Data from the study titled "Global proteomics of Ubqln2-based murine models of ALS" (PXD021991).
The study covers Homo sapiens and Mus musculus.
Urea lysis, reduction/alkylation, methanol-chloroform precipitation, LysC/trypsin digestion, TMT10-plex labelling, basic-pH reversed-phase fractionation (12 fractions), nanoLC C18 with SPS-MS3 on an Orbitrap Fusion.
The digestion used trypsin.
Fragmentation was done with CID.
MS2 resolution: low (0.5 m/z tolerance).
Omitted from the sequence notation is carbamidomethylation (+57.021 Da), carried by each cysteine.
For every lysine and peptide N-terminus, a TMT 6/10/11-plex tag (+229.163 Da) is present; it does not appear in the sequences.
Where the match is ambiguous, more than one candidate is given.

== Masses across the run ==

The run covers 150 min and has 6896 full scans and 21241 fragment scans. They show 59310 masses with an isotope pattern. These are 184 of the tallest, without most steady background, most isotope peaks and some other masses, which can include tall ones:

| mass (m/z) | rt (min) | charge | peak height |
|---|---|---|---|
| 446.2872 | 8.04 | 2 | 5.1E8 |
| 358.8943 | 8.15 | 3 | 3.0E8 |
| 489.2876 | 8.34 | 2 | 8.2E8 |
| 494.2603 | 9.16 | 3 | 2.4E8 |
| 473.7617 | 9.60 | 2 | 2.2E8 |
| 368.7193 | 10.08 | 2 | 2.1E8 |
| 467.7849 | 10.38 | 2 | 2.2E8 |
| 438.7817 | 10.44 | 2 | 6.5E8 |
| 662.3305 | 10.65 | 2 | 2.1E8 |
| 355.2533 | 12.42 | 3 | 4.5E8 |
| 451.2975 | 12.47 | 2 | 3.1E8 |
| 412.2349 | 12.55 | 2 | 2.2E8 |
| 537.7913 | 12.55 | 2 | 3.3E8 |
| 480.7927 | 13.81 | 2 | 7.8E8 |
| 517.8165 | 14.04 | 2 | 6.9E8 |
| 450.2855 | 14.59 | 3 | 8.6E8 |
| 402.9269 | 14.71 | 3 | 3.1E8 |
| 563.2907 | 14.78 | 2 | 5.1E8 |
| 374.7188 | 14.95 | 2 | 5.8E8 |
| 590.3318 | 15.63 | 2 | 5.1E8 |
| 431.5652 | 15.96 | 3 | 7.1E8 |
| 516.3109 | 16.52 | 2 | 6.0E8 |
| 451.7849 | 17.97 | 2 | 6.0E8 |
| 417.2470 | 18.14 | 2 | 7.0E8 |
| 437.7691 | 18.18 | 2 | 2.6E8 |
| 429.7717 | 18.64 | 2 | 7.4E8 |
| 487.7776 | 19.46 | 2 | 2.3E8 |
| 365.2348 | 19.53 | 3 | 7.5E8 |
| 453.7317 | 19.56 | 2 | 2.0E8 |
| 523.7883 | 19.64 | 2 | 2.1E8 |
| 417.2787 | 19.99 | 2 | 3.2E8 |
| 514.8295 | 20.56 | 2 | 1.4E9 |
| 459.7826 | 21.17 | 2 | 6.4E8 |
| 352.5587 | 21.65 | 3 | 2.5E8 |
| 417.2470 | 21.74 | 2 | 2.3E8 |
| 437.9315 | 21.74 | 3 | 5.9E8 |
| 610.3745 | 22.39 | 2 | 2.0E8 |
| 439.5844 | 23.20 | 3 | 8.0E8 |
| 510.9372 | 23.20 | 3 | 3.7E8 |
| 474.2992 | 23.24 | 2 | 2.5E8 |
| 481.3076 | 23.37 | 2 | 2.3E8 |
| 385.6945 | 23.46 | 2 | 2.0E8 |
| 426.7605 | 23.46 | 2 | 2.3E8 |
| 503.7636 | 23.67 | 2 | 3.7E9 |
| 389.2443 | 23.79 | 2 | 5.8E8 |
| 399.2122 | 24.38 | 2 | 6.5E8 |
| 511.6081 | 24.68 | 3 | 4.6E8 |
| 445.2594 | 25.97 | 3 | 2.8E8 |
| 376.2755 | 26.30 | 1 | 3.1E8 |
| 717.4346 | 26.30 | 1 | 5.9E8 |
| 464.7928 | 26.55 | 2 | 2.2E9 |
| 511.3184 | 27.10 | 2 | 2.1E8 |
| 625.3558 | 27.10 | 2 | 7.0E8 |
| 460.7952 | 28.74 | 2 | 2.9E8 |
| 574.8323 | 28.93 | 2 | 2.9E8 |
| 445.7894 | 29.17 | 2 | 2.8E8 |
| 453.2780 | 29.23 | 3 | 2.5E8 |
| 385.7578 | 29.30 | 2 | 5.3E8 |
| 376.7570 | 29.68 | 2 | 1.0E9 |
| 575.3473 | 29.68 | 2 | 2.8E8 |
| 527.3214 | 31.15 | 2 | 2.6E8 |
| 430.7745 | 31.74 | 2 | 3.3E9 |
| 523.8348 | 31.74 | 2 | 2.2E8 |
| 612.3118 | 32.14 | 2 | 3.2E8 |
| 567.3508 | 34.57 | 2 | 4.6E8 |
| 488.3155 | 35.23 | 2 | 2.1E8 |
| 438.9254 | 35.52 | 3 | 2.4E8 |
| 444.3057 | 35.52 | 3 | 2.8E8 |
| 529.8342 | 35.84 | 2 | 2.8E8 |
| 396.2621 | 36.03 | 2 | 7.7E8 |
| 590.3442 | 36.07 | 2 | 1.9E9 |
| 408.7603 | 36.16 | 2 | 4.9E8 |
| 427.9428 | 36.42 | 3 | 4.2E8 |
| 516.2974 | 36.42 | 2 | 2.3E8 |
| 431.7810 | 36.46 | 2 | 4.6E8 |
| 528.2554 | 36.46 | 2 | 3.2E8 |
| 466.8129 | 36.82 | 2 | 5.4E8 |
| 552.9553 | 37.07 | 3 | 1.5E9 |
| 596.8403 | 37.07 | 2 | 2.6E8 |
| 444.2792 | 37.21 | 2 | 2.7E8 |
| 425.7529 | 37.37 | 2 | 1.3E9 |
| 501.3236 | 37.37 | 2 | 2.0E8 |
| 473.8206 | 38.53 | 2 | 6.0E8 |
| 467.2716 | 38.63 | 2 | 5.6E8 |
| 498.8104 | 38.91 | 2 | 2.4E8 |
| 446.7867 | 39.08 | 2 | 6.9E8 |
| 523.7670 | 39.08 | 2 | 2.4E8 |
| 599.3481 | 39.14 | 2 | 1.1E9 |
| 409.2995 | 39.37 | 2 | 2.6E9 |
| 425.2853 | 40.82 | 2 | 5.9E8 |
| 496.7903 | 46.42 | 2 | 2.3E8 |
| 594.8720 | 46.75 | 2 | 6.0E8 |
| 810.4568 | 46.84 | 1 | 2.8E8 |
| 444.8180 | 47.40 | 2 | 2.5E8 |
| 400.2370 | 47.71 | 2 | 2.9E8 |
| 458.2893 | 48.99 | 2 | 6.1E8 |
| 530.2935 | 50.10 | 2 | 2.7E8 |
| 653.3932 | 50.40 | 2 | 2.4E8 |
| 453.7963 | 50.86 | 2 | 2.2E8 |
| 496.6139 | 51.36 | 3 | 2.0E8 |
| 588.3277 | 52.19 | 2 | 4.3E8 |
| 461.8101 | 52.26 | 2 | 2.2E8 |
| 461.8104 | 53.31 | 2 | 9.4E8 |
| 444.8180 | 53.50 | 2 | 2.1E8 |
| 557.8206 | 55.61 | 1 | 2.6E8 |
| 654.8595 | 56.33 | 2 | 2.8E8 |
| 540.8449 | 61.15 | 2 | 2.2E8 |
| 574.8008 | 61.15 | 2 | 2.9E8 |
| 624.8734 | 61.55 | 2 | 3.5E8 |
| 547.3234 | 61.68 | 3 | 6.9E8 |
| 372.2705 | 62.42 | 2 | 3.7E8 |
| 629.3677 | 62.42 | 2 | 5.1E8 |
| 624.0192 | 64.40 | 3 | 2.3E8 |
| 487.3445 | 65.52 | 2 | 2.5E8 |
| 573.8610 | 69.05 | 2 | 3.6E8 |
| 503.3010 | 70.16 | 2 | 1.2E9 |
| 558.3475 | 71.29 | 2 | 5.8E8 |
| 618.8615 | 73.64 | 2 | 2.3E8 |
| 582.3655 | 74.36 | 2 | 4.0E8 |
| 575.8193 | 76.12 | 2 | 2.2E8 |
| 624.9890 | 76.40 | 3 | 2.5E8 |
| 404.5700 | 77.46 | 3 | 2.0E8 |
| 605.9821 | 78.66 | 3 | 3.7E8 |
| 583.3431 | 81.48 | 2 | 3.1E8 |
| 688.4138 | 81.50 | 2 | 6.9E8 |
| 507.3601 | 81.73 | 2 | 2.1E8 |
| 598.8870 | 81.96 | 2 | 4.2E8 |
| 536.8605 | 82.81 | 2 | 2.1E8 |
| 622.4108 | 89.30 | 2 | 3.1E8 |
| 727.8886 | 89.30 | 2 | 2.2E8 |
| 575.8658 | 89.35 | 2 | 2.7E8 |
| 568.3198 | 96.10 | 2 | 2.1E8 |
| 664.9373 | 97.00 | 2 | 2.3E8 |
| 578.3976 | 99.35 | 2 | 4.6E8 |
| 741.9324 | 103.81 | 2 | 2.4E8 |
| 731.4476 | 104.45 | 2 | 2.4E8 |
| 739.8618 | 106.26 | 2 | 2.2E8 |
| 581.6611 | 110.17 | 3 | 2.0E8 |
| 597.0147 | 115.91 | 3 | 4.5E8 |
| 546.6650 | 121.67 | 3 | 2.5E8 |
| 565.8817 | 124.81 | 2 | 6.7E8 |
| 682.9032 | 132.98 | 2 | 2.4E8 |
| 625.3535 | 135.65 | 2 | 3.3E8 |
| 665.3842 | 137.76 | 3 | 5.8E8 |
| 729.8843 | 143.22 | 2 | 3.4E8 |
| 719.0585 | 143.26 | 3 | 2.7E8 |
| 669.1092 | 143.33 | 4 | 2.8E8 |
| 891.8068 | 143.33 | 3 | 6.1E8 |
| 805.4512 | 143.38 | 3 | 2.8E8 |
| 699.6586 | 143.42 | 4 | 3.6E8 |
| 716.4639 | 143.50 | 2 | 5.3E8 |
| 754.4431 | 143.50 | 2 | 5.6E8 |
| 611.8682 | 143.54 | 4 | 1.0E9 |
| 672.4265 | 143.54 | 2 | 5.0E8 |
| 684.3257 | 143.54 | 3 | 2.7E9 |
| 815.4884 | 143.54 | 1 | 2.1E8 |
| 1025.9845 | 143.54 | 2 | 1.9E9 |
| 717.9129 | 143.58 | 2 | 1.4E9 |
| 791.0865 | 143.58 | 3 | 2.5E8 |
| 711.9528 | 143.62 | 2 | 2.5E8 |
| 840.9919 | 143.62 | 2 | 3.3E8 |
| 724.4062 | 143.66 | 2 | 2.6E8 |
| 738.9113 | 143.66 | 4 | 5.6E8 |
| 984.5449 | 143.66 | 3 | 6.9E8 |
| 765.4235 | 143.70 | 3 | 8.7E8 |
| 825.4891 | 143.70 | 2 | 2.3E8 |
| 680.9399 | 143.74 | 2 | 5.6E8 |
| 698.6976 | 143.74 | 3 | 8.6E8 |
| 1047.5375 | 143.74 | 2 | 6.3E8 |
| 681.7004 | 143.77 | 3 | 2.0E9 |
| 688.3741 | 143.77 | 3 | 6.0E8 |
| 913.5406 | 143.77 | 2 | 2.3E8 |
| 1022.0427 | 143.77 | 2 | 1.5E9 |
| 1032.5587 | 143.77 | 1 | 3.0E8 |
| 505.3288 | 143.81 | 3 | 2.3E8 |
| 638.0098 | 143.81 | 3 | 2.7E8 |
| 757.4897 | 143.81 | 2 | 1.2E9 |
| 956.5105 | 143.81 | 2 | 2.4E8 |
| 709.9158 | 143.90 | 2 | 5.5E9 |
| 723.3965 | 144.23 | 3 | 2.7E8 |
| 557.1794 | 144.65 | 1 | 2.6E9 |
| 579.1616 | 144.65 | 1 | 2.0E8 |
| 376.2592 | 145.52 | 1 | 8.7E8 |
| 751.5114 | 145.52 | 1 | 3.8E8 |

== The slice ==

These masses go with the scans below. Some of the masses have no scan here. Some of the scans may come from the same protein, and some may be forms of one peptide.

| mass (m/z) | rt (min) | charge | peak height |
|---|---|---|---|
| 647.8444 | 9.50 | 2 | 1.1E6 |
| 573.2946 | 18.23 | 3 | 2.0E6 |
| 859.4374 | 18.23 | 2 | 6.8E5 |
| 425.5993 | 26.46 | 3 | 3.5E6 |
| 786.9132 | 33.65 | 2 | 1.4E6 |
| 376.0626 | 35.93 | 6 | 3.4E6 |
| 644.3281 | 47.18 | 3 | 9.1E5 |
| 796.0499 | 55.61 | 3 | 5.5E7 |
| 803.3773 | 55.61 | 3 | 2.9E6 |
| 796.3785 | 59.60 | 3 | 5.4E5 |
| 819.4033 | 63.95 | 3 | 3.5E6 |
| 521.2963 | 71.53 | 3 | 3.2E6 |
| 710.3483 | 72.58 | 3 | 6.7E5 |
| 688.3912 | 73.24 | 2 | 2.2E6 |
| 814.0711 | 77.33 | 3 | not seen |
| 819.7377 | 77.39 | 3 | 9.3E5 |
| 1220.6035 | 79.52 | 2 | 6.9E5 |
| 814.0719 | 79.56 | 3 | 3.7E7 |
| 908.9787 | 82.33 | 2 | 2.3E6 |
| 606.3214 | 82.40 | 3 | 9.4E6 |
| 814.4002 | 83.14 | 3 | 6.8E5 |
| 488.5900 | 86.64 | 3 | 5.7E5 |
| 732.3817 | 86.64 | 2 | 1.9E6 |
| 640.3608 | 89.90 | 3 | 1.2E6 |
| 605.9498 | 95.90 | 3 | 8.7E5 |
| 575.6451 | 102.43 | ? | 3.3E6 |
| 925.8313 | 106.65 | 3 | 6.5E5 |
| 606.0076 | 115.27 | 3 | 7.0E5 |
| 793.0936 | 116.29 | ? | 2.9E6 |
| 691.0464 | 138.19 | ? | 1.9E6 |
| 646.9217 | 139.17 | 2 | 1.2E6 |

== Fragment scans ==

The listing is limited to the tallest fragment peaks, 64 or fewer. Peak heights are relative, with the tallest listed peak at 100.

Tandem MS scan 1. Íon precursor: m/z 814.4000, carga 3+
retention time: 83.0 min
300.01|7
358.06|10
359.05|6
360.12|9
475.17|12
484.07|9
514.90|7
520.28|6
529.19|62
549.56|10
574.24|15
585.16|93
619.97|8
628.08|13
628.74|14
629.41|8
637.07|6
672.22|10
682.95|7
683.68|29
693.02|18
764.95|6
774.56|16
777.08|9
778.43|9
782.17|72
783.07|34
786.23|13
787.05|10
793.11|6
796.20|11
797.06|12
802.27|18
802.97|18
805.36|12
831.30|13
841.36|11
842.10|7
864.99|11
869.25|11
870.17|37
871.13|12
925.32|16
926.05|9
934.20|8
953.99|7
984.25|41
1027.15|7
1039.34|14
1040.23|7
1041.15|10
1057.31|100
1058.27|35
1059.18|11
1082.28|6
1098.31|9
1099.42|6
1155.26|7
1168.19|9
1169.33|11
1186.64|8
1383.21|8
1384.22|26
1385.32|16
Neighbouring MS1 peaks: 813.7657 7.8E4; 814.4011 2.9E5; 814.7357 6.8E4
Peaks accounted for: y3 +GQR at 360.12 | y4 +D at 475.17 | y5 +V at 574.24 | y8 +GSL at 831.30 | y10 +PE at 1057.31 | y10 2+ at 529.19 | y13 2+ +ASQ at 672.22 | y15 2+ +PM at 786.23 | b6 at 870.17 | b8 +PM at 1098.31 | b9 +A at 1169.33 | b9 2+ at 585.16 | b10 2+ +S at 628.74 | b11 2+ +Q at 693.02 | b16 2+ at 934.20 | b17 2+ +V at 984.25 | y10-H2O 2+ at 520.28 | b11-H2O 2+ at 683.68 | b16-H2O 2+ at 925.32 | b6 13C at 871.13 | y10 13C at 1058.27 | b8 13C at 1099.42
Leading candidate: Q[Deamidated]PPTSEPMASQPEGSLVDGQR, probability 0.90
Source protein: Spectrin beta chain (Sptbn2, Q68FG2)

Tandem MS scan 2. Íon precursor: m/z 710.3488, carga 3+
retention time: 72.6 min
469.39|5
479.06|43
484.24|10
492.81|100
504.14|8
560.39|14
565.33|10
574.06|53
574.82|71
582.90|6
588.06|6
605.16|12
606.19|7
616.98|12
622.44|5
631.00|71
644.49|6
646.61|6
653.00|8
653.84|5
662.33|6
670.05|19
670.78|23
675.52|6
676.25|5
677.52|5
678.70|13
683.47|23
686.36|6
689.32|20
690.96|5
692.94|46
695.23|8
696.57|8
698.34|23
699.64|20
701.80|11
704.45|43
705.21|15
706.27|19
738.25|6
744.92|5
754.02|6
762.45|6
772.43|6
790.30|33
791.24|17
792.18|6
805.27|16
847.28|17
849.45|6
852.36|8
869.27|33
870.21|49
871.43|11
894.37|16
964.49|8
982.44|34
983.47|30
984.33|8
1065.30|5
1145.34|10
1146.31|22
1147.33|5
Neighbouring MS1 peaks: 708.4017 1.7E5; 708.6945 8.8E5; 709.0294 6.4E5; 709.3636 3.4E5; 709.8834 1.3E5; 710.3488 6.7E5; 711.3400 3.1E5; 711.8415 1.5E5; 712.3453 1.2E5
Peaks accounted for: y5 at 504.14 | y6 +T at 605.16 | y7 +T at 706.27 | y8 +Y at 869.27 | y9 +L at 982.44 | y10 +Y at 1145.34 | y12 2+ +GH at 670.78 | b5 at 790.30 | b6 +G at 847.28 | b7 2+ +H at 492.81 | b8 2+ +Y at 574.06 | b9 2+ +L at 631.00 | y7-NH3 at 689.32 | b8-H2O 2+ at 565.33 | y16 2+ or b13 2+ at 870.21 | precursor-H2O 3+ at 704.45 | b5 13C at 791.24
Leading candidate: CLTADGHYLYTTNSAGR, probability 0.99
Source protein: HECT domain E3 ubiquitin protein ligase 4 (Hectd4, E9Q2E4)

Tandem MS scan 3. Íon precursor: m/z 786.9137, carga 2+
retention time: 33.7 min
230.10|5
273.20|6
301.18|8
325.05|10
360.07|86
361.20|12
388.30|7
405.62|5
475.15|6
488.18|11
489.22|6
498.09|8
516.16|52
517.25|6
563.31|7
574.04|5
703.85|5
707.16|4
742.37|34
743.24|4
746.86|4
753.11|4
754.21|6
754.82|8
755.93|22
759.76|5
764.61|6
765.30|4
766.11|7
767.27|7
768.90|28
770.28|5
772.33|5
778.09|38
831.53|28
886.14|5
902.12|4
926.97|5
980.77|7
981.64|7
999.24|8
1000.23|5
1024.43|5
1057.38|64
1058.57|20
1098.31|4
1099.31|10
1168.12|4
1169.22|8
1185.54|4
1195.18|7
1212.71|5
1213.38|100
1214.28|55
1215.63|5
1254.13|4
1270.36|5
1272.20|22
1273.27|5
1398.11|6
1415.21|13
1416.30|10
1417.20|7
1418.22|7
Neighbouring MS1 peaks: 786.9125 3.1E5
Compared with scan 1, the neutral mass is about 868.37 Da lighter. The peaks in common include that scan's y4, y5, y8 and y10. Shifted by that mass: that scan's b9 to 301.18 (b1 here).
Peaks accounted for: y4 at 475.15 | y5 +V at 574.04 | y8 +GSL at 831.53 | y10 +PE at 1057.38 | y12 +SQ at 1272.20 | b1 +A at 301.18 | b3 +SQ at 516.16 | b5 +PE at 742.37 | b7 +GS at 886.14 | b8 +L at 999.24 | b9 +V at 1098.31 | b10 +D at 1213.38 | b11 +G at 1270.36 | b3-H2O at 498.09 | a1 at 273.20 | a3 at 488.18 | y3 or a2 at 360.07 | precursor-H2O 2+ at 778.09 | b3 13C at 517.25 | b5 13C at 743.24 | b8 13C at 1000.23 | y10 13C at 1058.57 | b10 13C at 1214.28 | y12 13C at 1273.27
Leading candidate: ASQPEGSLVDGQR, probability 0.99
Source protein: Spectrin beta chain (Sptbn2, Q68FG2)

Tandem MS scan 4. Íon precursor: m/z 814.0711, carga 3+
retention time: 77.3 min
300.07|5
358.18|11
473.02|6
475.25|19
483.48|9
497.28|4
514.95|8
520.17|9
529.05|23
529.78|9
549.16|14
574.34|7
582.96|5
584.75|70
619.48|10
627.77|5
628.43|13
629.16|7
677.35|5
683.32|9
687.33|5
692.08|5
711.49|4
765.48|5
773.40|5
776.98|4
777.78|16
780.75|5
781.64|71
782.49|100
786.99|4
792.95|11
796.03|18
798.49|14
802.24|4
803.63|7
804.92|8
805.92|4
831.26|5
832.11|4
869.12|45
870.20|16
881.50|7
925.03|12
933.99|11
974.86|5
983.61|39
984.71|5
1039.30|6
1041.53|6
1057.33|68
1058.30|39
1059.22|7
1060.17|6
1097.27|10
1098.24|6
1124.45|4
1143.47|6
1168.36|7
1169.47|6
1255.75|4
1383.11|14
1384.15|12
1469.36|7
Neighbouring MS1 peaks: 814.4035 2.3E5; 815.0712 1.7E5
Against scan 1, the neutral mass is about 0.99 Da lighter. Recurring here: that scan's b10 2+, b16 2+, y4, y5, y8, y10 and y10 2+.
Peaks accounted for: y4 at 475.25 | y5 +V at 574.34 | y6 +L at 687.33 | y8 +GS at 831.26 | y10 +PE at 1057.33 | y10 2+ at 529.05 | b1 +Q at 358.18 | b6 at 869.12 | b8 +PM at 1097.27 | b8 2+ at 549.16 | b10 2+ +AS at 628.43 | b16 2+ at 933.99 | b17 2+ +V at 983.61 | y10-H2O 2+ at 520.17 | b10-H2O 2+ at 619.48 | b11-H2O 2+ at 683.32 | b16-H2O 2+ at 925.03 | b20-H2O 2+ at 1124.45 | y15-NH3 2+ or y15-H2O 2+ at 777.78 | b6 13C at 870.20 | y10 13C at 1058.30 | b8 13C at 1098.24
Leading candidate: QPPTSEPMASQPEGSLVDGQR, probability 0.99
Source protein: Spectrin beta chain (Sptbn2, Q68FG2)

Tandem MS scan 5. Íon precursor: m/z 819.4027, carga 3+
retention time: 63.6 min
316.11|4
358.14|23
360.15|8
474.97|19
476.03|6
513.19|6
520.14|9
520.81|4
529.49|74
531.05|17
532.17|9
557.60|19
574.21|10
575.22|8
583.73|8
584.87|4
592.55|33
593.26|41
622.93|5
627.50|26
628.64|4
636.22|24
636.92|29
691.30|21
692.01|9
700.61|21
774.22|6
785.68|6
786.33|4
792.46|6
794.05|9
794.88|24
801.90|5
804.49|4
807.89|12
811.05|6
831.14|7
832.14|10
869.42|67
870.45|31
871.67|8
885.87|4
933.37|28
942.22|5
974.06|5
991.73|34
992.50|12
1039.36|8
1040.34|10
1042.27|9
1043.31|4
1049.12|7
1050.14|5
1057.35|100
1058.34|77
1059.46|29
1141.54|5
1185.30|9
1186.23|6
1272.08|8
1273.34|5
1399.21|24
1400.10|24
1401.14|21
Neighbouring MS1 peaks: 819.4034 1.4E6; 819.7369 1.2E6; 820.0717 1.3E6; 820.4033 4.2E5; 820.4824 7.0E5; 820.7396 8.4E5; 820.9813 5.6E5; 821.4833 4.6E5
Against scan 4, the neutral mass is about 15.99 Da heavier. Shared peaks include that scan's b1, b6, y4, y5, y8, y10 and y10 2+. Shifted by that mass, divided by the ion's charge: that scan's b17 2+ to 991.73.
Peaks accounted for: y3 +GQR at 360.15 | y4 +D at 474.97 | y5 +V at 574.21 | y7 +SL at 774.22 | y8 +G at 831.14 | y10 +PE at 1057.35 | y10 2+ at 529.49 | y11 +Q at 1185.30 | y11 2+ at 593.26 | y12 2+ +S at 636.92 | y15 2+ +PM[Oxidation]A at 794.88 | b1 +Q at 358.14 | b6 at 869.42 | b11 2+ at 700.61 | b17 2+ at 991.73 | b18 2+ +D at 1049.12 | b20 2+ +GQ at 1141.54 | y10-H2O at 1039.36 | y10-H2O 2+ at 520.14 | b11-H2O 2+ at 691.30 | b13-H2O 2+ at 804.49 | b10 2+ or b4-NH3 at 636.22 | y4 13C at 476.03 | b6 13C at 870.45 | y10 13C at 1058.34 | y11 13C at 1186.23
Leading candidate: QPPTSEPM[Oxidation]ASQPEGSLVDGQR, probability 0.99
Source protein: Spectrin beta chain (Sptbn2, Q68FG2)

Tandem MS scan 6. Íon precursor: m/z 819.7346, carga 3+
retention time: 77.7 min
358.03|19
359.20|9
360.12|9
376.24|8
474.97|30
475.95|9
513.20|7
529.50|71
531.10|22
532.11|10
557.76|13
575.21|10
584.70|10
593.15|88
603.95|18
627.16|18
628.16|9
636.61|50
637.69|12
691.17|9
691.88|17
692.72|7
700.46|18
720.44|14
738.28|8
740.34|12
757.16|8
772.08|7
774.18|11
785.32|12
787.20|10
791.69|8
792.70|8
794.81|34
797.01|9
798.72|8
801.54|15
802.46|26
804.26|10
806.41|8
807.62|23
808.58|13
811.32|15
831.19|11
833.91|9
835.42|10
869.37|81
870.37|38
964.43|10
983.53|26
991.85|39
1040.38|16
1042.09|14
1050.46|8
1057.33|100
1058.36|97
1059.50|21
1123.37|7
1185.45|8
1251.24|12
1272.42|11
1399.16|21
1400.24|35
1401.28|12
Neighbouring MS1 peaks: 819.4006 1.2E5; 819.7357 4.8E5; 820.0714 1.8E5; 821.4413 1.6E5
Peaks accounted for: y4 at 474.97 | y7 +SLV at 774.18 | y8 +G at 831.19 | y10 +PE at 1057.33 | y10 2+ at 529.50 | y11 +Q at 1185.45 | y11 2+ at 593.15 | y12 +S at 1272.42 | y15 2+ +PM[Oxidation]A at 794.81 | b1 +Q at 358.03 | b5 at 740.34 | b6 +E at 869.37 | b11 2+ at 700.46 | b17 2+ at 991.85 | y7-NH3 at 757.16 | b10-H2O 2+ at 627.16 | b11-H2O 2+ at 691.17 | b13-H2O 2+ at 804.26 | y12 2+ or b10 2+ at 636.61 | y4 13C at 475.95 | b6 13C at 870.37
Leading candidate: QPPTSEPM[Oxidation]ASQPEGSLVDGQR picked at isotope +1, probability 0.30 / QPPTSEPM[Oxidation]ASQ[Deamidated]PEGSLVDGQR, probability 0.20 / Q[Deamidated]PPTSEPM[Oxidation]ASQPEGSLVDGQR, probability 0.05 / another sequence or form, probability 0.45
Source protein: Spectrin beta chain (Sptbn2, Q68FG2), if the peptide is right

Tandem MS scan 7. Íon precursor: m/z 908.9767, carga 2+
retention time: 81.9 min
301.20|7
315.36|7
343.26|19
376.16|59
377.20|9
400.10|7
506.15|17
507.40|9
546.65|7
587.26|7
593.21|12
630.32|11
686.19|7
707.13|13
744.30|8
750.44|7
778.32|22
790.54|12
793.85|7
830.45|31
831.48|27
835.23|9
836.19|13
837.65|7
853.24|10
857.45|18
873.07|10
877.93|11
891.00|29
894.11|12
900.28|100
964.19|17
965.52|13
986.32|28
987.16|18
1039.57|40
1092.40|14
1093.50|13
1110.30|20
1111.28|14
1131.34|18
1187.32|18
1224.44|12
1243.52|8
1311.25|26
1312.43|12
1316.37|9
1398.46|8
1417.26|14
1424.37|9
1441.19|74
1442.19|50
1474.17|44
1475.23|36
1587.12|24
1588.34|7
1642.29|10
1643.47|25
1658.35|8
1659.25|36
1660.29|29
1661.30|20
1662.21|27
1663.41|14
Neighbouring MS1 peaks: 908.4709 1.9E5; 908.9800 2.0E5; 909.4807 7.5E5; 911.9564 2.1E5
Peaks accounted for: y1 +K at 376.16 | y5 at 853.24 | y7 +GE at 1039.57 | y8 +A at 1110.30 | y9 +N at 1224.44 | b1 +I at 343.26 | b2 +Y at 506.15 | b3 +S at 593.21 | b4 +N at 707.13 | b5 +A at 778.32 | b6 +G at 835.23 | b8 +EQ at 1092.40 | a1 at 315.36 | a5 at 750.44 | precursor-H2O 2+ at 900.28 | y1 13C at 377.20 | y8 13C at 1111.28
Leading candidate: IYSNAGEQSFDK, probability 0.99
Source protein: Metabotropic glutamate receptor 5 (Grm5, Q3UVX5)

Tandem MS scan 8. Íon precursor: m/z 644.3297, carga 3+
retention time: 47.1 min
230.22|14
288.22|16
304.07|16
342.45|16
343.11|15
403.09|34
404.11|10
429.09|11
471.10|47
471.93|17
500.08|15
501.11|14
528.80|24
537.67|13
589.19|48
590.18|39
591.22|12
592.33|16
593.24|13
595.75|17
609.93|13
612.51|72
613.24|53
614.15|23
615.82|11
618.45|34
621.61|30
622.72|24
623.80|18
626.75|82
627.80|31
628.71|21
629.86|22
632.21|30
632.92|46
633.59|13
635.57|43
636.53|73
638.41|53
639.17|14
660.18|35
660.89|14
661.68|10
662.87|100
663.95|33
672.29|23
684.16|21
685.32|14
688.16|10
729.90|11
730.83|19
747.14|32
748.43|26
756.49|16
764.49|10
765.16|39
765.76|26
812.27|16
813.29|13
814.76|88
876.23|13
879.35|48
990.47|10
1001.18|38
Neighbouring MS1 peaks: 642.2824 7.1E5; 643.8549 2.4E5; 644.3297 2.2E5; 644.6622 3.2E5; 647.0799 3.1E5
Peaks accounted for: y2 +ER at 304.07 | y3 +V at 403.09 | y5 +GE at 589.19 | y6 +A at 660.18 | y7 +S at 747.14 | y9 +DQ at 990.47 | b4 at 613.24 | b6 +AQ at 812.27 | b8 2+ +ED at 528.80 | b10 2+ +QS at 636.53 | b13 2+ +AGE at 765.16 | b14 2+ +V at 814.76 | b15 2+ +E at 879.35 | b11-H2O 2+ at 662.87 | b2 or y8-H2O 2+ at 429.09 | precursor-H2O 3+ at 638.41 | y3 13C at 404.11 | b4 13C at 614.15
Leading candidate: AQALAQEDQSAGEVER, probability 0.99
Source protein: Spectrin beta chain (Sptbn2, Q68FG2)

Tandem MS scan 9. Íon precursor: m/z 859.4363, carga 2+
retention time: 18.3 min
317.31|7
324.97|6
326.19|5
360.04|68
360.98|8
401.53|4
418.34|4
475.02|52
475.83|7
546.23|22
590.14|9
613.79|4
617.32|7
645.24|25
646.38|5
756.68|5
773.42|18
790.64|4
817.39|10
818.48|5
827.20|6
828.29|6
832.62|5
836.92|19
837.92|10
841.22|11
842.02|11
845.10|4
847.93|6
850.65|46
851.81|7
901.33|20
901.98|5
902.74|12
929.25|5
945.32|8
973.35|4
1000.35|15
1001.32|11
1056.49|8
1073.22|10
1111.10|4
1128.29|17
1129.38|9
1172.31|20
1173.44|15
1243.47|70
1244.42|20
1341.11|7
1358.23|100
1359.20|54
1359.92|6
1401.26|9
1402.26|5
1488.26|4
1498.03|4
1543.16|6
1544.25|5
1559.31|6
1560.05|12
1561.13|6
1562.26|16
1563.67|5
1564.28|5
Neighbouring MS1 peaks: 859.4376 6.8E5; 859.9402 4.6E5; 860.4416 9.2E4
Peaks accounted for: y3 +GQR at 360.04 | y4 +D at 475.02 | y5 +D at 590.14 | y7 +VQ at 817.39 | y8 +Q at 945.32 | y9 +Q at 1073.22 | y10 +V at 1172.31 | y12 +TQ at 1401.26 | b3 +STQ at 546.23 | b4 +V at 645.24 | b5 +Q at 773.42 | b6 +Q at 901.33 | b7 +V at 1000.35 | b8 +Q at 1128.29 | b9 +D at 1243.47 | b10 +D at 1358.23 | a4 at 617.32 | precursor-H2O 2+ at 850.65 | y3 13C at 360.98 | y4 13C at 475.83 | b4 13C at 646.38 | y7 13C at 818.48 | b7 13C at 1001.32 | b8 13C at 1129.38 | y10 13C at 1173.44 | b9 13C at 1244.42 | b10 13C at 1359.20 | y12 13C at 1402.26
Leading candidate: STQVQQVQDDGQR, probability 0.99
Source protein: Spectrin beta chain (Sptbn2, Q68FG2)

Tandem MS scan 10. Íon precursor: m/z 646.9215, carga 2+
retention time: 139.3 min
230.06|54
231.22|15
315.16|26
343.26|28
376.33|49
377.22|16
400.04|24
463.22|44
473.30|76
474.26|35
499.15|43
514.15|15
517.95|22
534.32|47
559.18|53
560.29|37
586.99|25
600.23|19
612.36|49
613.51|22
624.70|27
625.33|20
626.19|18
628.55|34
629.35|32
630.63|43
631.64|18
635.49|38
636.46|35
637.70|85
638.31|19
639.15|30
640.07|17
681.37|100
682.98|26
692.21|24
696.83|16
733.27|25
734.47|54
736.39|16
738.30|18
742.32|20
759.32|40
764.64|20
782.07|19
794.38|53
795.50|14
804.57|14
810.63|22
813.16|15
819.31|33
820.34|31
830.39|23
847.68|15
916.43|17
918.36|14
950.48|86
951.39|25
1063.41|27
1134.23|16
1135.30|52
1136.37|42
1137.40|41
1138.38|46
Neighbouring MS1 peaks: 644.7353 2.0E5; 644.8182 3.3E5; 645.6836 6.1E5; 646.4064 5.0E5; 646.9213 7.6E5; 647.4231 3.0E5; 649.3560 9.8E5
Peaks accounted for: y1 +K at 376.33 | y2 +S at 463.22 | y3 +A at 534.32 | y4 +F at 681.37 | y5 +L at 794.38 | y7 +GV at 950.48 | b1 +I at 343.26 | b3 +GV at 499.15 | b4 +L at 612.36 | b5 +F at 759.32 | b6 +A at 830.39 | a1 at 315.16 | precursor-H2O 2+ at 637.70 | y1 13C at 377.22 | b4 13C at 613.51 | y5 13C at 795.50 | y7 13C at 951.39
Leading candidate: IGVLFASK, probability 0.99
Source protein: Vesicular acetylcholine transporter (Slc18a3, O35304)

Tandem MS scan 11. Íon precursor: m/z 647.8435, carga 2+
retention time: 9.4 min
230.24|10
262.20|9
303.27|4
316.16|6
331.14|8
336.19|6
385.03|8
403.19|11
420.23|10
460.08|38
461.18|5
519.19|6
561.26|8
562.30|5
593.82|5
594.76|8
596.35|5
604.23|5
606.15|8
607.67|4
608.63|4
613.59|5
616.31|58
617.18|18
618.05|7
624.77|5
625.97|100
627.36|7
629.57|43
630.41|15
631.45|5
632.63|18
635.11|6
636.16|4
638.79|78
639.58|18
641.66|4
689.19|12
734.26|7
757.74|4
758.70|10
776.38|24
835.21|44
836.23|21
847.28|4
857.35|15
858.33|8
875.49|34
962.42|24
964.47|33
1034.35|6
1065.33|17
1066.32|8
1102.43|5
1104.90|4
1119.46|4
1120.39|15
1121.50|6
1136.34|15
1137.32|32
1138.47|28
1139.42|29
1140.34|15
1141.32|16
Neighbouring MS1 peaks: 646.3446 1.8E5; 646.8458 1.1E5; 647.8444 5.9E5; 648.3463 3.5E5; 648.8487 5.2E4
Peaks accounted for: y4 at 420.23 | y5 +V at 519.19 | y6 +S at 606.15 | y7 +Q at 734.26 | y8 +T at 835.21 | y9 +E at 964.47 | b1 +T at 331.14 | b2 +E at 460.08 | b3 +T at 561.26 | b4 +Q at 689.19 | b5 +S at 776.38 | b6 +V at 875.49 | b7 +S at 962.42 | b9 +GT at 1120.39 | y3-NH3 at 316.16 | y4-NH3 at 403.19 | b6-H2O at 857.35 | b9-H2O at 1102.43 | a6 at 847.28 | precursor-H2O 2+ at 638.79 | b2 13C at 461.18 | y8 13C at 836.23 | b9 13C at 1121.50
Leading candidate: TETQSVSGTR, probability 0.99
Source protein: G-protein coupled receptor-associated sorting protein 2 (Gprasp2, Q8BUY8)

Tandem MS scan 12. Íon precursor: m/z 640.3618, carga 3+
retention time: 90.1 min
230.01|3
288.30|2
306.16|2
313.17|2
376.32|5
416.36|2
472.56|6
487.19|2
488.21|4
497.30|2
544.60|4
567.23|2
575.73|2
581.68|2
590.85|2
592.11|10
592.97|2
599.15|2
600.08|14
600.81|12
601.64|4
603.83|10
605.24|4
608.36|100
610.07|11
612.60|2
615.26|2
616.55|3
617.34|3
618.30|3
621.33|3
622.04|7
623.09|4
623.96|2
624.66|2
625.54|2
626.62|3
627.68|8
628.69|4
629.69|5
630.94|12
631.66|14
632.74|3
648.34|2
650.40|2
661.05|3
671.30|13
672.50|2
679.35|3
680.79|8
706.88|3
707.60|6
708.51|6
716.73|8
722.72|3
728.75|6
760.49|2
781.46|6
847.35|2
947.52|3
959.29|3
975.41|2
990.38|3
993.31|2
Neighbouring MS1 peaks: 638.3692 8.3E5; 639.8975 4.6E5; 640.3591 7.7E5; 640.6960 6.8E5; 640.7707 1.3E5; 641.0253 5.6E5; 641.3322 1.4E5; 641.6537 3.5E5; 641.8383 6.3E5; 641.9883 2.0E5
Peaks accounted for: -
Leading candidate: no confident match

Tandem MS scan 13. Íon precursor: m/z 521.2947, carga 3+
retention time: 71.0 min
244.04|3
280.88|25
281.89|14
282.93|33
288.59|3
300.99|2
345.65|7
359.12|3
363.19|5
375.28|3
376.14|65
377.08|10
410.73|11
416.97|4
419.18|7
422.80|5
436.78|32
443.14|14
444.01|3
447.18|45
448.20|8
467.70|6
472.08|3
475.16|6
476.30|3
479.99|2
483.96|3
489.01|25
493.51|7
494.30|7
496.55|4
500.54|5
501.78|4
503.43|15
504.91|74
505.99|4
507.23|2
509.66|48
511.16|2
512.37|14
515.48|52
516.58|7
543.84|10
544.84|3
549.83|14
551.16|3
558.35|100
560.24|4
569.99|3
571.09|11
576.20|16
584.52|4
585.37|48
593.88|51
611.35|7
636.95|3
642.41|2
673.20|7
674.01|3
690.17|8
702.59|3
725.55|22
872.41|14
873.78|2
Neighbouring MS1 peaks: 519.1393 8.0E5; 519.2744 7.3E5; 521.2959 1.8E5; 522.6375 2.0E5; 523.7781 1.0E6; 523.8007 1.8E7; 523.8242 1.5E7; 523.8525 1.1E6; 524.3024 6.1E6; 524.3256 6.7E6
Peaks accounted for: y1 +K at 376.14 | y2 +A at 447.18 | y3 +E at 576.20 | y4 +N at 690.17 | y5 2+ +F at 419.18 | y8 2+ +PAN at 560.24 | b2 +NV at 443.14 | b4 +PA at 611.35 | b5 2+ +N at 363.19 | b6 +F at 872.41 | b6 2+ at 436.78 | b8 2+ +NE at 558.35 | b9 2+ +A at 593.88 | y1-NH3 at 359.12 | y5-NH3 2+ or y5-H2O 2+ at 410.73 | precursor-H2O 3+ at 515.48 | y1 13C at 377.08 | b2 13C at 444.01 | y2 13C at 448.20
Leading candidate: NVPANFNEAK, probability 0.99
Source protein: Metabotropic glutamate receptor 5 (Grm5, Q3UVX5) (or a close relative)

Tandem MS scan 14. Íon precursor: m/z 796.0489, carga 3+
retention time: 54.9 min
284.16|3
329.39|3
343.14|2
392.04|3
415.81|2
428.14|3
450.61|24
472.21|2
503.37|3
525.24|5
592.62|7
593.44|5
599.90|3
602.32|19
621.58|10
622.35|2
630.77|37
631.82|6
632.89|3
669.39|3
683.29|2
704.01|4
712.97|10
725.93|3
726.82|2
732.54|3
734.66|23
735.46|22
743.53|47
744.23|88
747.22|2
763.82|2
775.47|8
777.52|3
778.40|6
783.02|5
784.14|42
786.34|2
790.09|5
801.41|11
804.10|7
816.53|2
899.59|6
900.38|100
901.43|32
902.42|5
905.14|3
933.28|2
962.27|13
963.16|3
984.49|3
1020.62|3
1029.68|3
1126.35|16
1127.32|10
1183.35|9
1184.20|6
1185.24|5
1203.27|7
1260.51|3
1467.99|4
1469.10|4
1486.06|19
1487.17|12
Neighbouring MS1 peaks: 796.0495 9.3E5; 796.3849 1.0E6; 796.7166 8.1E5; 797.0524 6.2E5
Peaks accounted for: y7 at 747.22 | y8 +G at 804.10 | y9 +T at 905.14 | y10 +G at 962.27 | y11 2+ +S at 525.24 | y13 +PG at 1203.27 | y13 2+ at 602.32 | y14 +G at 1260.51 | y14 2+ at 630.77 | y16 2+ +PE at 744.23 | b1 +L at 343.14 | b2 +E at 472.21 | b5 +QSN at 801.41 | b6 +V at 900.38 | b6 2+ at 450.61 | b8 +PE at 1126.35 | b9 +G at 1183.35 | b12 2+ +PGS at 712.97 | y14-H2O 2+ at 621.58 | y16-H2O 2+ at 734.66 | b17-H2O 2+ at 933.28 | b5-NH3 or y17-H2O 2+ at 784.14 | b6 13C at 901.43 | y10 13C at 963.16 | b8 13C at 1127.32 | b9 13C at 1184.20
Leading candidate: LEQSNVPEGPGSGTGDESSGPR, probability 0.99
Source protein: Spectrin beta chain (Sptbn2, Q68FG2)

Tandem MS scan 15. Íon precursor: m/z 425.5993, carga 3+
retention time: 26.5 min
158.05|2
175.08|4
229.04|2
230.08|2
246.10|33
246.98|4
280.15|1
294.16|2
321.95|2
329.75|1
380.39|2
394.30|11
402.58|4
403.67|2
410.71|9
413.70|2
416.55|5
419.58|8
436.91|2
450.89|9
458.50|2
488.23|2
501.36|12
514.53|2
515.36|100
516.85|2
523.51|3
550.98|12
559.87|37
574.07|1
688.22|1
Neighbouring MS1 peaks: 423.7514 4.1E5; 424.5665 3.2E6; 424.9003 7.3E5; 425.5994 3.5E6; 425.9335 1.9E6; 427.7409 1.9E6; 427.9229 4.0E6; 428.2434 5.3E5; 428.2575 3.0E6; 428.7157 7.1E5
Peaks accounted for: y1 +R at 175.08 | y2 +A at 246.10 | y4 +IE at 488.23 | b3 2+ +KAE at 394.30 | b4 2+ +I at 450.89 | b5 2+ +E at 515.36 | b6 2+ +A at 550.98 | y2-NH3 at 229.04 | precursor-H2O 3+ at 419.58
Leading candidate: KAEIEAR, probability 0.60 / KAELEAR, probability 0.30
The sequence fits with Ile and with Leu.
Source protein: Spectrin beta chain (Sptbn2, Q68FG2) (or a close relative)

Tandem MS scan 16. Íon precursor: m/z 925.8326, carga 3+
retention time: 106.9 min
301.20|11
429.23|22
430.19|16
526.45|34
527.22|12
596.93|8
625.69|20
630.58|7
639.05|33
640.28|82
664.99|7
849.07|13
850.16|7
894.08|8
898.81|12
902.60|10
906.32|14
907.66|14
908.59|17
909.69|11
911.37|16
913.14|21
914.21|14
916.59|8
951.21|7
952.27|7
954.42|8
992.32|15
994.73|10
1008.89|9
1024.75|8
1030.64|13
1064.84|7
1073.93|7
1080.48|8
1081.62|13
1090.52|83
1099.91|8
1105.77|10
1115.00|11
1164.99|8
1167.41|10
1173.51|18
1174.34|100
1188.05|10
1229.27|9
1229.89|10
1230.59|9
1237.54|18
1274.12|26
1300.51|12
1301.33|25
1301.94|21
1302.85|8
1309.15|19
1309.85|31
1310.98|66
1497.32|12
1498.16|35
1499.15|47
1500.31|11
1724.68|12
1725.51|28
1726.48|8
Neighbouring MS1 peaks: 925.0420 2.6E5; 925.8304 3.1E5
Peaks accounted for: y5 at 630.58 | y9 at 1080.48 | y10 +S at 1167.41 | y15 at 1724.68 | y17 2+ +PK at 1090.52 | y19 2+ +PA at 1174.34 | b1 +A at 301.20 | b2 +Q at 429.23 | b3 +P at 526.45 | b13 2+ at 913.14 | b14 2+ +Y at 994.73 | b16 2+ +AS at 1073.93 | b18 2+ +VQ[Deamidated] at 1188.05 | b19 2+ +V at 1237.54 | b20 2+ +Q at 1301.33 | b16-H2O 2+ at 1064.84
Leading candidate: AQPAPKPEPSFSEYASVQ[Deamidated]VQR, probability 0.60 / AQPAPKPEPSFSEYASVQVQ[Deamidated]R, probability 0.25 / another sequence or form, probability 0.15
The peaks do not settle the modification site.
Source protein: Tyrosine-protein phosphatase non-receptor type substrate 1 (Sirpa, P97797)

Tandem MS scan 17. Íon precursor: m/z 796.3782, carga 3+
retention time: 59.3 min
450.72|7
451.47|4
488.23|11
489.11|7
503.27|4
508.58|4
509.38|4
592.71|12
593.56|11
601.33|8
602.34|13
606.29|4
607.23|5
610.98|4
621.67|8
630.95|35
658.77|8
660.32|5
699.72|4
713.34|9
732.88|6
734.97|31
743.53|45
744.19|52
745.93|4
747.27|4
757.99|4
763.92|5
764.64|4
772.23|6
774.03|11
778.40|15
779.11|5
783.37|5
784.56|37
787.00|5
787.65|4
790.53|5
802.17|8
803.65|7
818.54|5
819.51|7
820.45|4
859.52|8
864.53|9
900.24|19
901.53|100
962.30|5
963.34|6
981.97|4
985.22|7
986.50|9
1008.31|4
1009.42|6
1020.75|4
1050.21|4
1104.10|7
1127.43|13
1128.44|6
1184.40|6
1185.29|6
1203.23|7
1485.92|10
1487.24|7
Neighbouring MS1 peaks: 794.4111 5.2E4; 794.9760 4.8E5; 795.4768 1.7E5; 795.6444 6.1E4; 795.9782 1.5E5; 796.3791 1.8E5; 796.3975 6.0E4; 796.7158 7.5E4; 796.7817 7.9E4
Against scan 14, the neutral mass is about 0.99 Da heavier. Recurring here: scan 14's b12 2+, y7, y10, y13 2+, y14 2+ and y16 2+.
Peaks accounted for: y5 at 503.27 | y7 +DE at 747.27 | y10 +GTG at 962.30 | y13 2+ +PGS at 602.34 | y14 2+ +G at 630.95 | y16 2+ +PE at 744.19 | b3 +LEQ[Deamidated] at 601.33 | b6 +SNV at 901.53 | b8 +PE at 1127.43 | b9 +G at 1184.40 | b9 2+ at 592.71 | b12 2+ +PGS at 713.34 | b18 2+ at 986.50 | y16-H2O 2+ at 734.97 | b8 13C at 1128.44
Leading candidate: LEQ[Deamidated]SNVPEGPGSGTGDESSGPR, probability 0.60 / LEQSN[Deamidated]VPEGPGSGTGDESSGPR, probability 0.25 / another sequence or form, probability 0.15
The peaks do not settle the modification site.
Source protein: Spectrin beta chain (Sptbn2, Q68FG2)

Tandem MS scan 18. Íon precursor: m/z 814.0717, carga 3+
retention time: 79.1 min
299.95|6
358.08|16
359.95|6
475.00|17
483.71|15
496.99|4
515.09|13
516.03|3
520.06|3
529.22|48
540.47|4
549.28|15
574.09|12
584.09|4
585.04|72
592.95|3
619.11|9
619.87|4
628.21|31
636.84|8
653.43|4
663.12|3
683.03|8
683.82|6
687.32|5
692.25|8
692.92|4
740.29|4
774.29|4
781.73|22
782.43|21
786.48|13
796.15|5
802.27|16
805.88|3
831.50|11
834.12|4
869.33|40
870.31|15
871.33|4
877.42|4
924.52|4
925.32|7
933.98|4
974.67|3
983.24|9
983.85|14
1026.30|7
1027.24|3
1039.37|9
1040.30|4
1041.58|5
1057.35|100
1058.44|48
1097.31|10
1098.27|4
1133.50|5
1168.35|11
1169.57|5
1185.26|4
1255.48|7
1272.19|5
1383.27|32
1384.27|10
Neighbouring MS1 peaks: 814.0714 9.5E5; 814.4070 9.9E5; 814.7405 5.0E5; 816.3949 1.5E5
The same precursor as scan 4, but 2 min later. Recurring here: that scan's b16 2+, b17 2+, y4, y5, y6, y8, y10 and y10 2+.
Peaks accounted for: y3 +GQR at 359.95 | y4 +D at 475.00 | y5 +V at 574.09 | y6 +L at 687.32 | y7 +S at 774.29 | y8 +G at 831.50 | y10 +PE at 1057.35 | y10 2+ at 529.22 | y11 +Q at 1185.26 | y12 2+ +S at 636.84 | y15 2+ +PMA at 786.48 | b1 +Q at 358.08 | b5 at 740.29 | b6 +E at 869.33 | b7 2+ +P at 483.71 | b8 +M at 1097.31 | b8 2+ at 549.28 | b9 +A at 1168.35 | b10 +S at 1255.48 | b10 2+ at 628.21 | b11 +Q at 1383.27 | b11 2+ at 692.25 | b15 2+ at 877.42 | b16 2+ +L at 933.98 | b17 2+ +V at 983.85 | b20 2+ +DGQ at 1133.50 | y10-H2O at 1039.37 | b10-H2O 2+ at 619.11 | b11-H2O 2+ at 683.03 | b13-H2O 2+ at 796.15 | b6 13C at 870.31 | y10-H2O 13C at 1040.30 | y10 13C at 1058.44 | b8 13C at 1098.27 | b11 13C at 1384.27
Leading candidate: QPPTSEPMASQPEGSLVDGQR, probability 0.99
Source protein: Spectrin beta chain (Sptbn2, Q68FG2)

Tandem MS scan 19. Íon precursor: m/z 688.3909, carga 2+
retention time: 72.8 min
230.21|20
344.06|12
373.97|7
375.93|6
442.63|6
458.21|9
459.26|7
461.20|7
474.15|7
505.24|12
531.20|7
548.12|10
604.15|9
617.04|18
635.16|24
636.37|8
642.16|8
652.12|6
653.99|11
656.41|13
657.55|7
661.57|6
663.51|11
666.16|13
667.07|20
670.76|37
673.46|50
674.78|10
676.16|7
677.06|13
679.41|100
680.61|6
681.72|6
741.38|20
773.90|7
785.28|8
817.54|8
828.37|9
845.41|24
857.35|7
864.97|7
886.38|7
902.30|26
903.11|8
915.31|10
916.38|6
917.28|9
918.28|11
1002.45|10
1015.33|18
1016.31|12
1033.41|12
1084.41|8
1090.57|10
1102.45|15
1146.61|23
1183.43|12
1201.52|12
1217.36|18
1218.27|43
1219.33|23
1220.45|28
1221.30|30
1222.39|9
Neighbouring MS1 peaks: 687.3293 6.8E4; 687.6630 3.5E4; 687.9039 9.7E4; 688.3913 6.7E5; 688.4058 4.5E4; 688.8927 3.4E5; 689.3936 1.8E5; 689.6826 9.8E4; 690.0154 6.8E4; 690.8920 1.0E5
Peaks accounted for: y4 at 474.15 | y5 +G at 531.20 | y7 +PL at 741.38 | y8 +S at 828.37 | y9 +S at 915.31 | y9 2+ at 458.21 | y10 +S at 1002.45 | b2 +GS at 373.97 | b3 +S at 461.20 | b4 +S at 548.12 | b5 +S at 635.16 | b7 +PL at 845.41 | b8 +G at 902.30 | b9 +I at 1015.33 | b10 +S at 1102.45 | b11 +V at 1201.52 | y3-NH3 at 344.06 | b10-H2O at 1084.41 | b11-H2O at 1183.43 | precursor-H2O 2+ at 679.41 | b8 13C at 903.11 | y9 13C at 916.38 | b9 13C at 1016.31
Leading candidate: GSSSSPLGISVR, probability 0.99
Source protein: Cerebellin-4 (Cbln4, Q8BME9)

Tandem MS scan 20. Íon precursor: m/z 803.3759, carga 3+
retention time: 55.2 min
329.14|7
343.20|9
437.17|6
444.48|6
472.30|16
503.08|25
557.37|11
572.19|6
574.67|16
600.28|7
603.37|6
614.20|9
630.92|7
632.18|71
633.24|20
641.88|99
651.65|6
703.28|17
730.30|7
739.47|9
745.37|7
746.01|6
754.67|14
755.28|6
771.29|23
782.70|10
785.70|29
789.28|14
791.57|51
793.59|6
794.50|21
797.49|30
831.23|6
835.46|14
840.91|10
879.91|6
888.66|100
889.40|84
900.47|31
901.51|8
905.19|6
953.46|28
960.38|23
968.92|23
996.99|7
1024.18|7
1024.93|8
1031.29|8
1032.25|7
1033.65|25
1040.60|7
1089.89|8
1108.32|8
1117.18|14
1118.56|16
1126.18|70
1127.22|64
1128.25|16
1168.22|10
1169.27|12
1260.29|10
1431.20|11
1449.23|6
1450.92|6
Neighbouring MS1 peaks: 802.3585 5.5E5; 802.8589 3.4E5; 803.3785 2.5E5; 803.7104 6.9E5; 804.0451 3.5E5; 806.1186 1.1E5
Peaks accounted for: y3 +GPR at 329.14 | y5 +SS at 503.08 | y6 +E at 632.18 | y14 at 1260.29 | y14 2+ at 630.92 | y16 2+ +PE[Cation:Na] at 754.67 | y20 2+ at 968.92 | y21 2+ +E at 1033.65 | b1 +L at 343.20 | b2 +E at 472.30 | b3 +Q at 600.28 | b6 +SNV at 900.47 | b15 2+ at 831.23 | b16 2+ +D at 888.66 | b17 2+ +E at 953.46 | b18 2+ +S at 996.99 | b19 2+ +S at 1040.60 | y6-H2O at 614.20 | y7-NH3 at 730.30 | b16-H2O 2+ at 879.91 | a3 at 572.19 | y11-H2O or b19-H2O 2+ at 1031.29 | precursor-H2O 3+ at 797.49 | y6 13C at 633.24 | b6 13C at 901.51
Leading candidate: LEQSNVPEGPGSGTGDESSGPR with a sodium ion in place of a proton (+21.982 Da); the site is not settled, probability 0.40 / another sequence or form, probability 0.60
Source protein: Spectrin beta chain (Sptbn2, Q68FG2), if the peptide is right

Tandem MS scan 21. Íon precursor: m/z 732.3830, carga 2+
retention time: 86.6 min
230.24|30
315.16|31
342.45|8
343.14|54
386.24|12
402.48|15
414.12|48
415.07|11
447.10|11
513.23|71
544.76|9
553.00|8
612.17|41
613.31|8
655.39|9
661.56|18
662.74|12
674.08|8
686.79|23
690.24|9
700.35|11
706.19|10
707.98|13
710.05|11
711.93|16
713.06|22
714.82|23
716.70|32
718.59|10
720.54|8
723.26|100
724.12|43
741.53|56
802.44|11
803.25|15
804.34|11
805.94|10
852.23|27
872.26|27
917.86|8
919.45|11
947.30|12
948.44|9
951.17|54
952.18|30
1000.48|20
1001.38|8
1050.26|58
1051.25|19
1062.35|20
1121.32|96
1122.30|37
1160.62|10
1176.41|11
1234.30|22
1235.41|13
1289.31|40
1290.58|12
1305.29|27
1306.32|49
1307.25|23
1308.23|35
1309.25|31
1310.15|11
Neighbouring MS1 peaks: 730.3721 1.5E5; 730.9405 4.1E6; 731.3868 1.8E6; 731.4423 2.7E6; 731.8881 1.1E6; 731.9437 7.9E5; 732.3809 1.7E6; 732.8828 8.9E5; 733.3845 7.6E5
Peaks accounted for: y6 at 852.23 | y7 +V at 951.17 | y8 +V at 1050.26 | y9 +A at 1121.32 | b1 +L at 343.14 | b2 +A at 414.12 | b3 +V at 513.23 | b4 +V at 612.17 | b5 +E at 741.53 | b6 +M at 872.26 | b7 +Q at 1000.48 | b8 +C at 1160.62 | b9 +E at 1289.31 | y5-NH3 at 706.19 | a1 at 315.16 | a2 at 386.24 | b2 13C at 415.07 | b4 13C at 613.31 | y7 13C at 952.18 | b7 13C at 1001.38 | y8 13C at 1051.25 | y9 13C at 1122.30
Leading candidate: LAVVEMQCER, probability 0.99
Source protein: HECT domain E3 ubiquitin protein ligase 4 (Hectd4, E9Q2E4)

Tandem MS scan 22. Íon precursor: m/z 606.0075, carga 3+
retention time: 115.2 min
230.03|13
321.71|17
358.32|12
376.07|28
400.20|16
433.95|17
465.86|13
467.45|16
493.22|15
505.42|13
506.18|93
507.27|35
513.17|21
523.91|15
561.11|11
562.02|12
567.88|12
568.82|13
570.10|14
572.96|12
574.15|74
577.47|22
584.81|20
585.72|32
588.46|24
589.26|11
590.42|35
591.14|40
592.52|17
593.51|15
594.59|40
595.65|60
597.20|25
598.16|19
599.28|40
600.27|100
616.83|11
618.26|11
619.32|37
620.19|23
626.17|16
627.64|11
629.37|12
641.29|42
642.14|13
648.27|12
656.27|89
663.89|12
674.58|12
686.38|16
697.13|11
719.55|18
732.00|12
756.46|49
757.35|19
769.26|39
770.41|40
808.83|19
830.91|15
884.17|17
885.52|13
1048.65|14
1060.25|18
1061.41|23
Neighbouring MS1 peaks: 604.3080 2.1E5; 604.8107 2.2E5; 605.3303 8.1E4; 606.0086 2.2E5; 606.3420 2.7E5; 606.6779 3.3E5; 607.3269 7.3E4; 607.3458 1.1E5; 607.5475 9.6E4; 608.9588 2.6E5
Peaks accounted for: y4 at 506.18 | y5 +L at 619.32 | y6 +H at 756.46 | y9 2+ +QYQ at 588.46 | b2 +AV at 400.20 | b3 +L at 513.17 | b4 +Q at 641.29 | b5 +Q at 769.26 | b8 2+ +YQH at 599.28 | b9 2+ +L at 656.27 | b8-H2O 2+ at 590.42 | precursor-H2O 3+ at 600.27 | y4 13C at 507.27 | b4 13C at 642.14 | y6 13C at 757.35
Leading candidate: AVLQQYQHLPSFR, probability 0.99
Source protein: Vacuolar protein sorting-associated protein 51 homolog (Vps51, Q3UVL4)

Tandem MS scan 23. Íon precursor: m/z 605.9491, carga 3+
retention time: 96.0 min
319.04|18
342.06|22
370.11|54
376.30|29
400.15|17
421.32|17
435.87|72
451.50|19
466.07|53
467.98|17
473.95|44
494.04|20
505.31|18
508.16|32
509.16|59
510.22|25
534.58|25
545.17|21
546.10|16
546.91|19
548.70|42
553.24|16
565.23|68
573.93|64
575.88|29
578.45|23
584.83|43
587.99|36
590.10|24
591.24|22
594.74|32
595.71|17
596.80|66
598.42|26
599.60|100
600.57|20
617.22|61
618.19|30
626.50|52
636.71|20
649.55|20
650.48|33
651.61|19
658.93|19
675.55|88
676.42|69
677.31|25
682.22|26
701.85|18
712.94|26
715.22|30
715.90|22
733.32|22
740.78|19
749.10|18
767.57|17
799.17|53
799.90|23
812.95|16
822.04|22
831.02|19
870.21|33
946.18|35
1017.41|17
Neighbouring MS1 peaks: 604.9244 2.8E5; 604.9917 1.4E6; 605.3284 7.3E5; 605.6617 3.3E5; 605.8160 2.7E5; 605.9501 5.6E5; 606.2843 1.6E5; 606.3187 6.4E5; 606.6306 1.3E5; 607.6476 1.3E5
Peaks accounted for: y3 +SGR at 319.04 | y4 +F at 466.07 | y5 +V at 565.23 | y7 +SM[Oxidation] at 799.17 | y7 2+ at 400.15 | y8 +F at 946.18 | y8 2+ at 473.95 | b4 2+ at 370.11 | b5 +M at 870.21 | b5 2+ at 435.87 | b6 +F at 1017.41 | b6 2+ at 509.16 | b8 2+ +SM[Oxidation] at 626.50 | b9 2+ +V at 675.55 | b10 2+ +F at 749.10
Leading candidate: HENEMFSM[Oxidation]VFSGR, probability 0.95
Source protein: V-type proton ATPase 116 kDa subunit a 1 (Atp6v0a1, Q9Z1G4)

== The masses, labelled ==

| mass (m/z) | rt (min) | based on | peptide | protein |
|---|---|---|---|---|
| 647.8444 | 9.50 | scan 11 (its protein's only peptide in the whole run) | TETQSVSGTR | Gprasp2 (rests on one peptide) |
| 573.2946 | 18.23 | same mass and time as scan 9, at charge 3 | STQVQQVQDDGQR | Sptbn2 |
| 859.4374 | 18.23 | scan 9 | STQVQQVQDDGQR | Sptbn2 |
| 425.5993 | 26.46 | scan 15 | KAEIEAR (I or L uncertain) | Sptbn2 (or a close relative) |
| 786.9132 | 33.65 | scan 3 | ASQPEGSLVDGQR | Sptbn2 |
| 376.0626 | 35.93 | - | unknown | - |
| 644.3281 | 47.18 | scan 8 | AQALAQEDQSAGEVER | Sptbn2 |
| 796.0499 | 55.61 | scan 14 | LEQSNVPEGPGSGTGDESSGPR | Sptbn2 |
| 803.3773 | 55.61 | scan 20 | LEQSNVPEGPGSGTGDESSGPR + a sodium ion in place of a proton (+21.982 Da) (site open) (only a guess) | Sptbn2, if the peptide is right |
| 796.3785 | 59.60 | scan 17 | LEQ[Deamidated]SNVPEGPGSGTGDESSGPR (site uncertain) | Sptbn2 |
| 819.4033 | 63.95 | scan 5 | QPPTSEPM[Oxidation]ASQPEGSLVDGQR | Sptbn2 |
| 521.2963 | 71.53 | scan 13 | NVPANFNEAK | Grm5 (or a close relative) |
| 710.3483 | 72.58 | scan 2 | CLTADGHYLYTTNSAGR | Hectd4 |
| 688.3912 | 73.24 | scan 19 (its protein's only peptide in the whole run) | GSSSSPLGISVR | Cbln4 (rests on one peptide) |
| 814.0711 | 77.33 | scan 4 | QPPTSEPMASQPEGSLVDGQR | Sptbn2 |
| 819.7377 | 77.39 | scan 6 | QPPTSEPM[Oxidation]ASQPEGSLVDGQR picked at isotope +1 (only a guess) | Sptbn2, if the peptide is right |
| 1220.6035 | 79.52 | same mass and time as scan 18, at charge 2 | QPPTSEPMASQPEGSLVDGQR | Sptbn2 |
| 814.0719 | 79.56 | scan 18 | QPPTSEPMASQPEGSLVDGQR | Sptbn2 |
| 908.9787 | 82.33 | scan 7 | IYSNAGEQSFDK | Grm5 |
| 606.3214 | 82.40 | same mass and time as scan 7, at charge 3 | IYSNAGEQSFDK | Grm5 |
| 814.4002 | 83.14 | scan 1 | Q[Deamidated]PPTSEPMASQPEGSLVDGQR | Sptbn2 |
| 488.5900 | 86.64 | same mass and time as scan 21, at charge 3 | LAVVEMQCER | Hectd4 |
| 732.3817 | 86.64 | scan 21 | LAVVEMQCER | Hectd4 |
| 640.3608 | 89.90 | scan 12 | unknown | - |
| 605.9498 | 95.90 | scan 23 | HENEMFSM[Oxidation]VFSGR | Atp6v0a1 |
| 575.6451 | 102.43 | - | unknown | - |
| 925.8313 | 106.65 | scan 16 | AQPAPKPEPSFSEYASVQ[Deamidated]VQR (site uncertain) | Sirpa |
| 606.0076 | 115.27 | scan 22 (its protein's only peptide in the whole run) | AVLQQYQHLPSFR | Vps51 (rests on one peptide) |
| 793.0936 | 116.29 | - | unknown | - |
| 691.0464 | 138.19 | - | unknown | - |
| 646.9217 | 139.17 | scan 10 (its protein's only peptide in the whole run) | IGVLFASK | Slc18a3 (rests on one peptide) |

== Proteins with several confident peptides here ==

- Scans 1, 3, 4, 5, 8, 9, 14, 15, 17 and 18: 6 peptides of Spectrin beta chain (Sptbn2, Q68FG2). These scans cover residues 1446-1461, 1853-1865, 1953-1959, 2097-2117 and 2158-2179 of its 2388 residues. 1 of the peptides could also come from a close relative. Scans 6 and 20 may belong here too.
- Scans 2 and 21: 2 peptides of HECT domain E3 ubiquitin protein ligase 4 (Hectd4, E9Q2E4). These scans cover residues 315-331 and 2328-2337 of its 4418 residues.
- Scans 7 and 13: 2 peptides of Metabotropic glutamate receptor 5 (Grm5, Q3UVX5). These scans cover residues 247-258 and 762-771 of its 1203 residues. 1 of the peptides could also come from a close relative.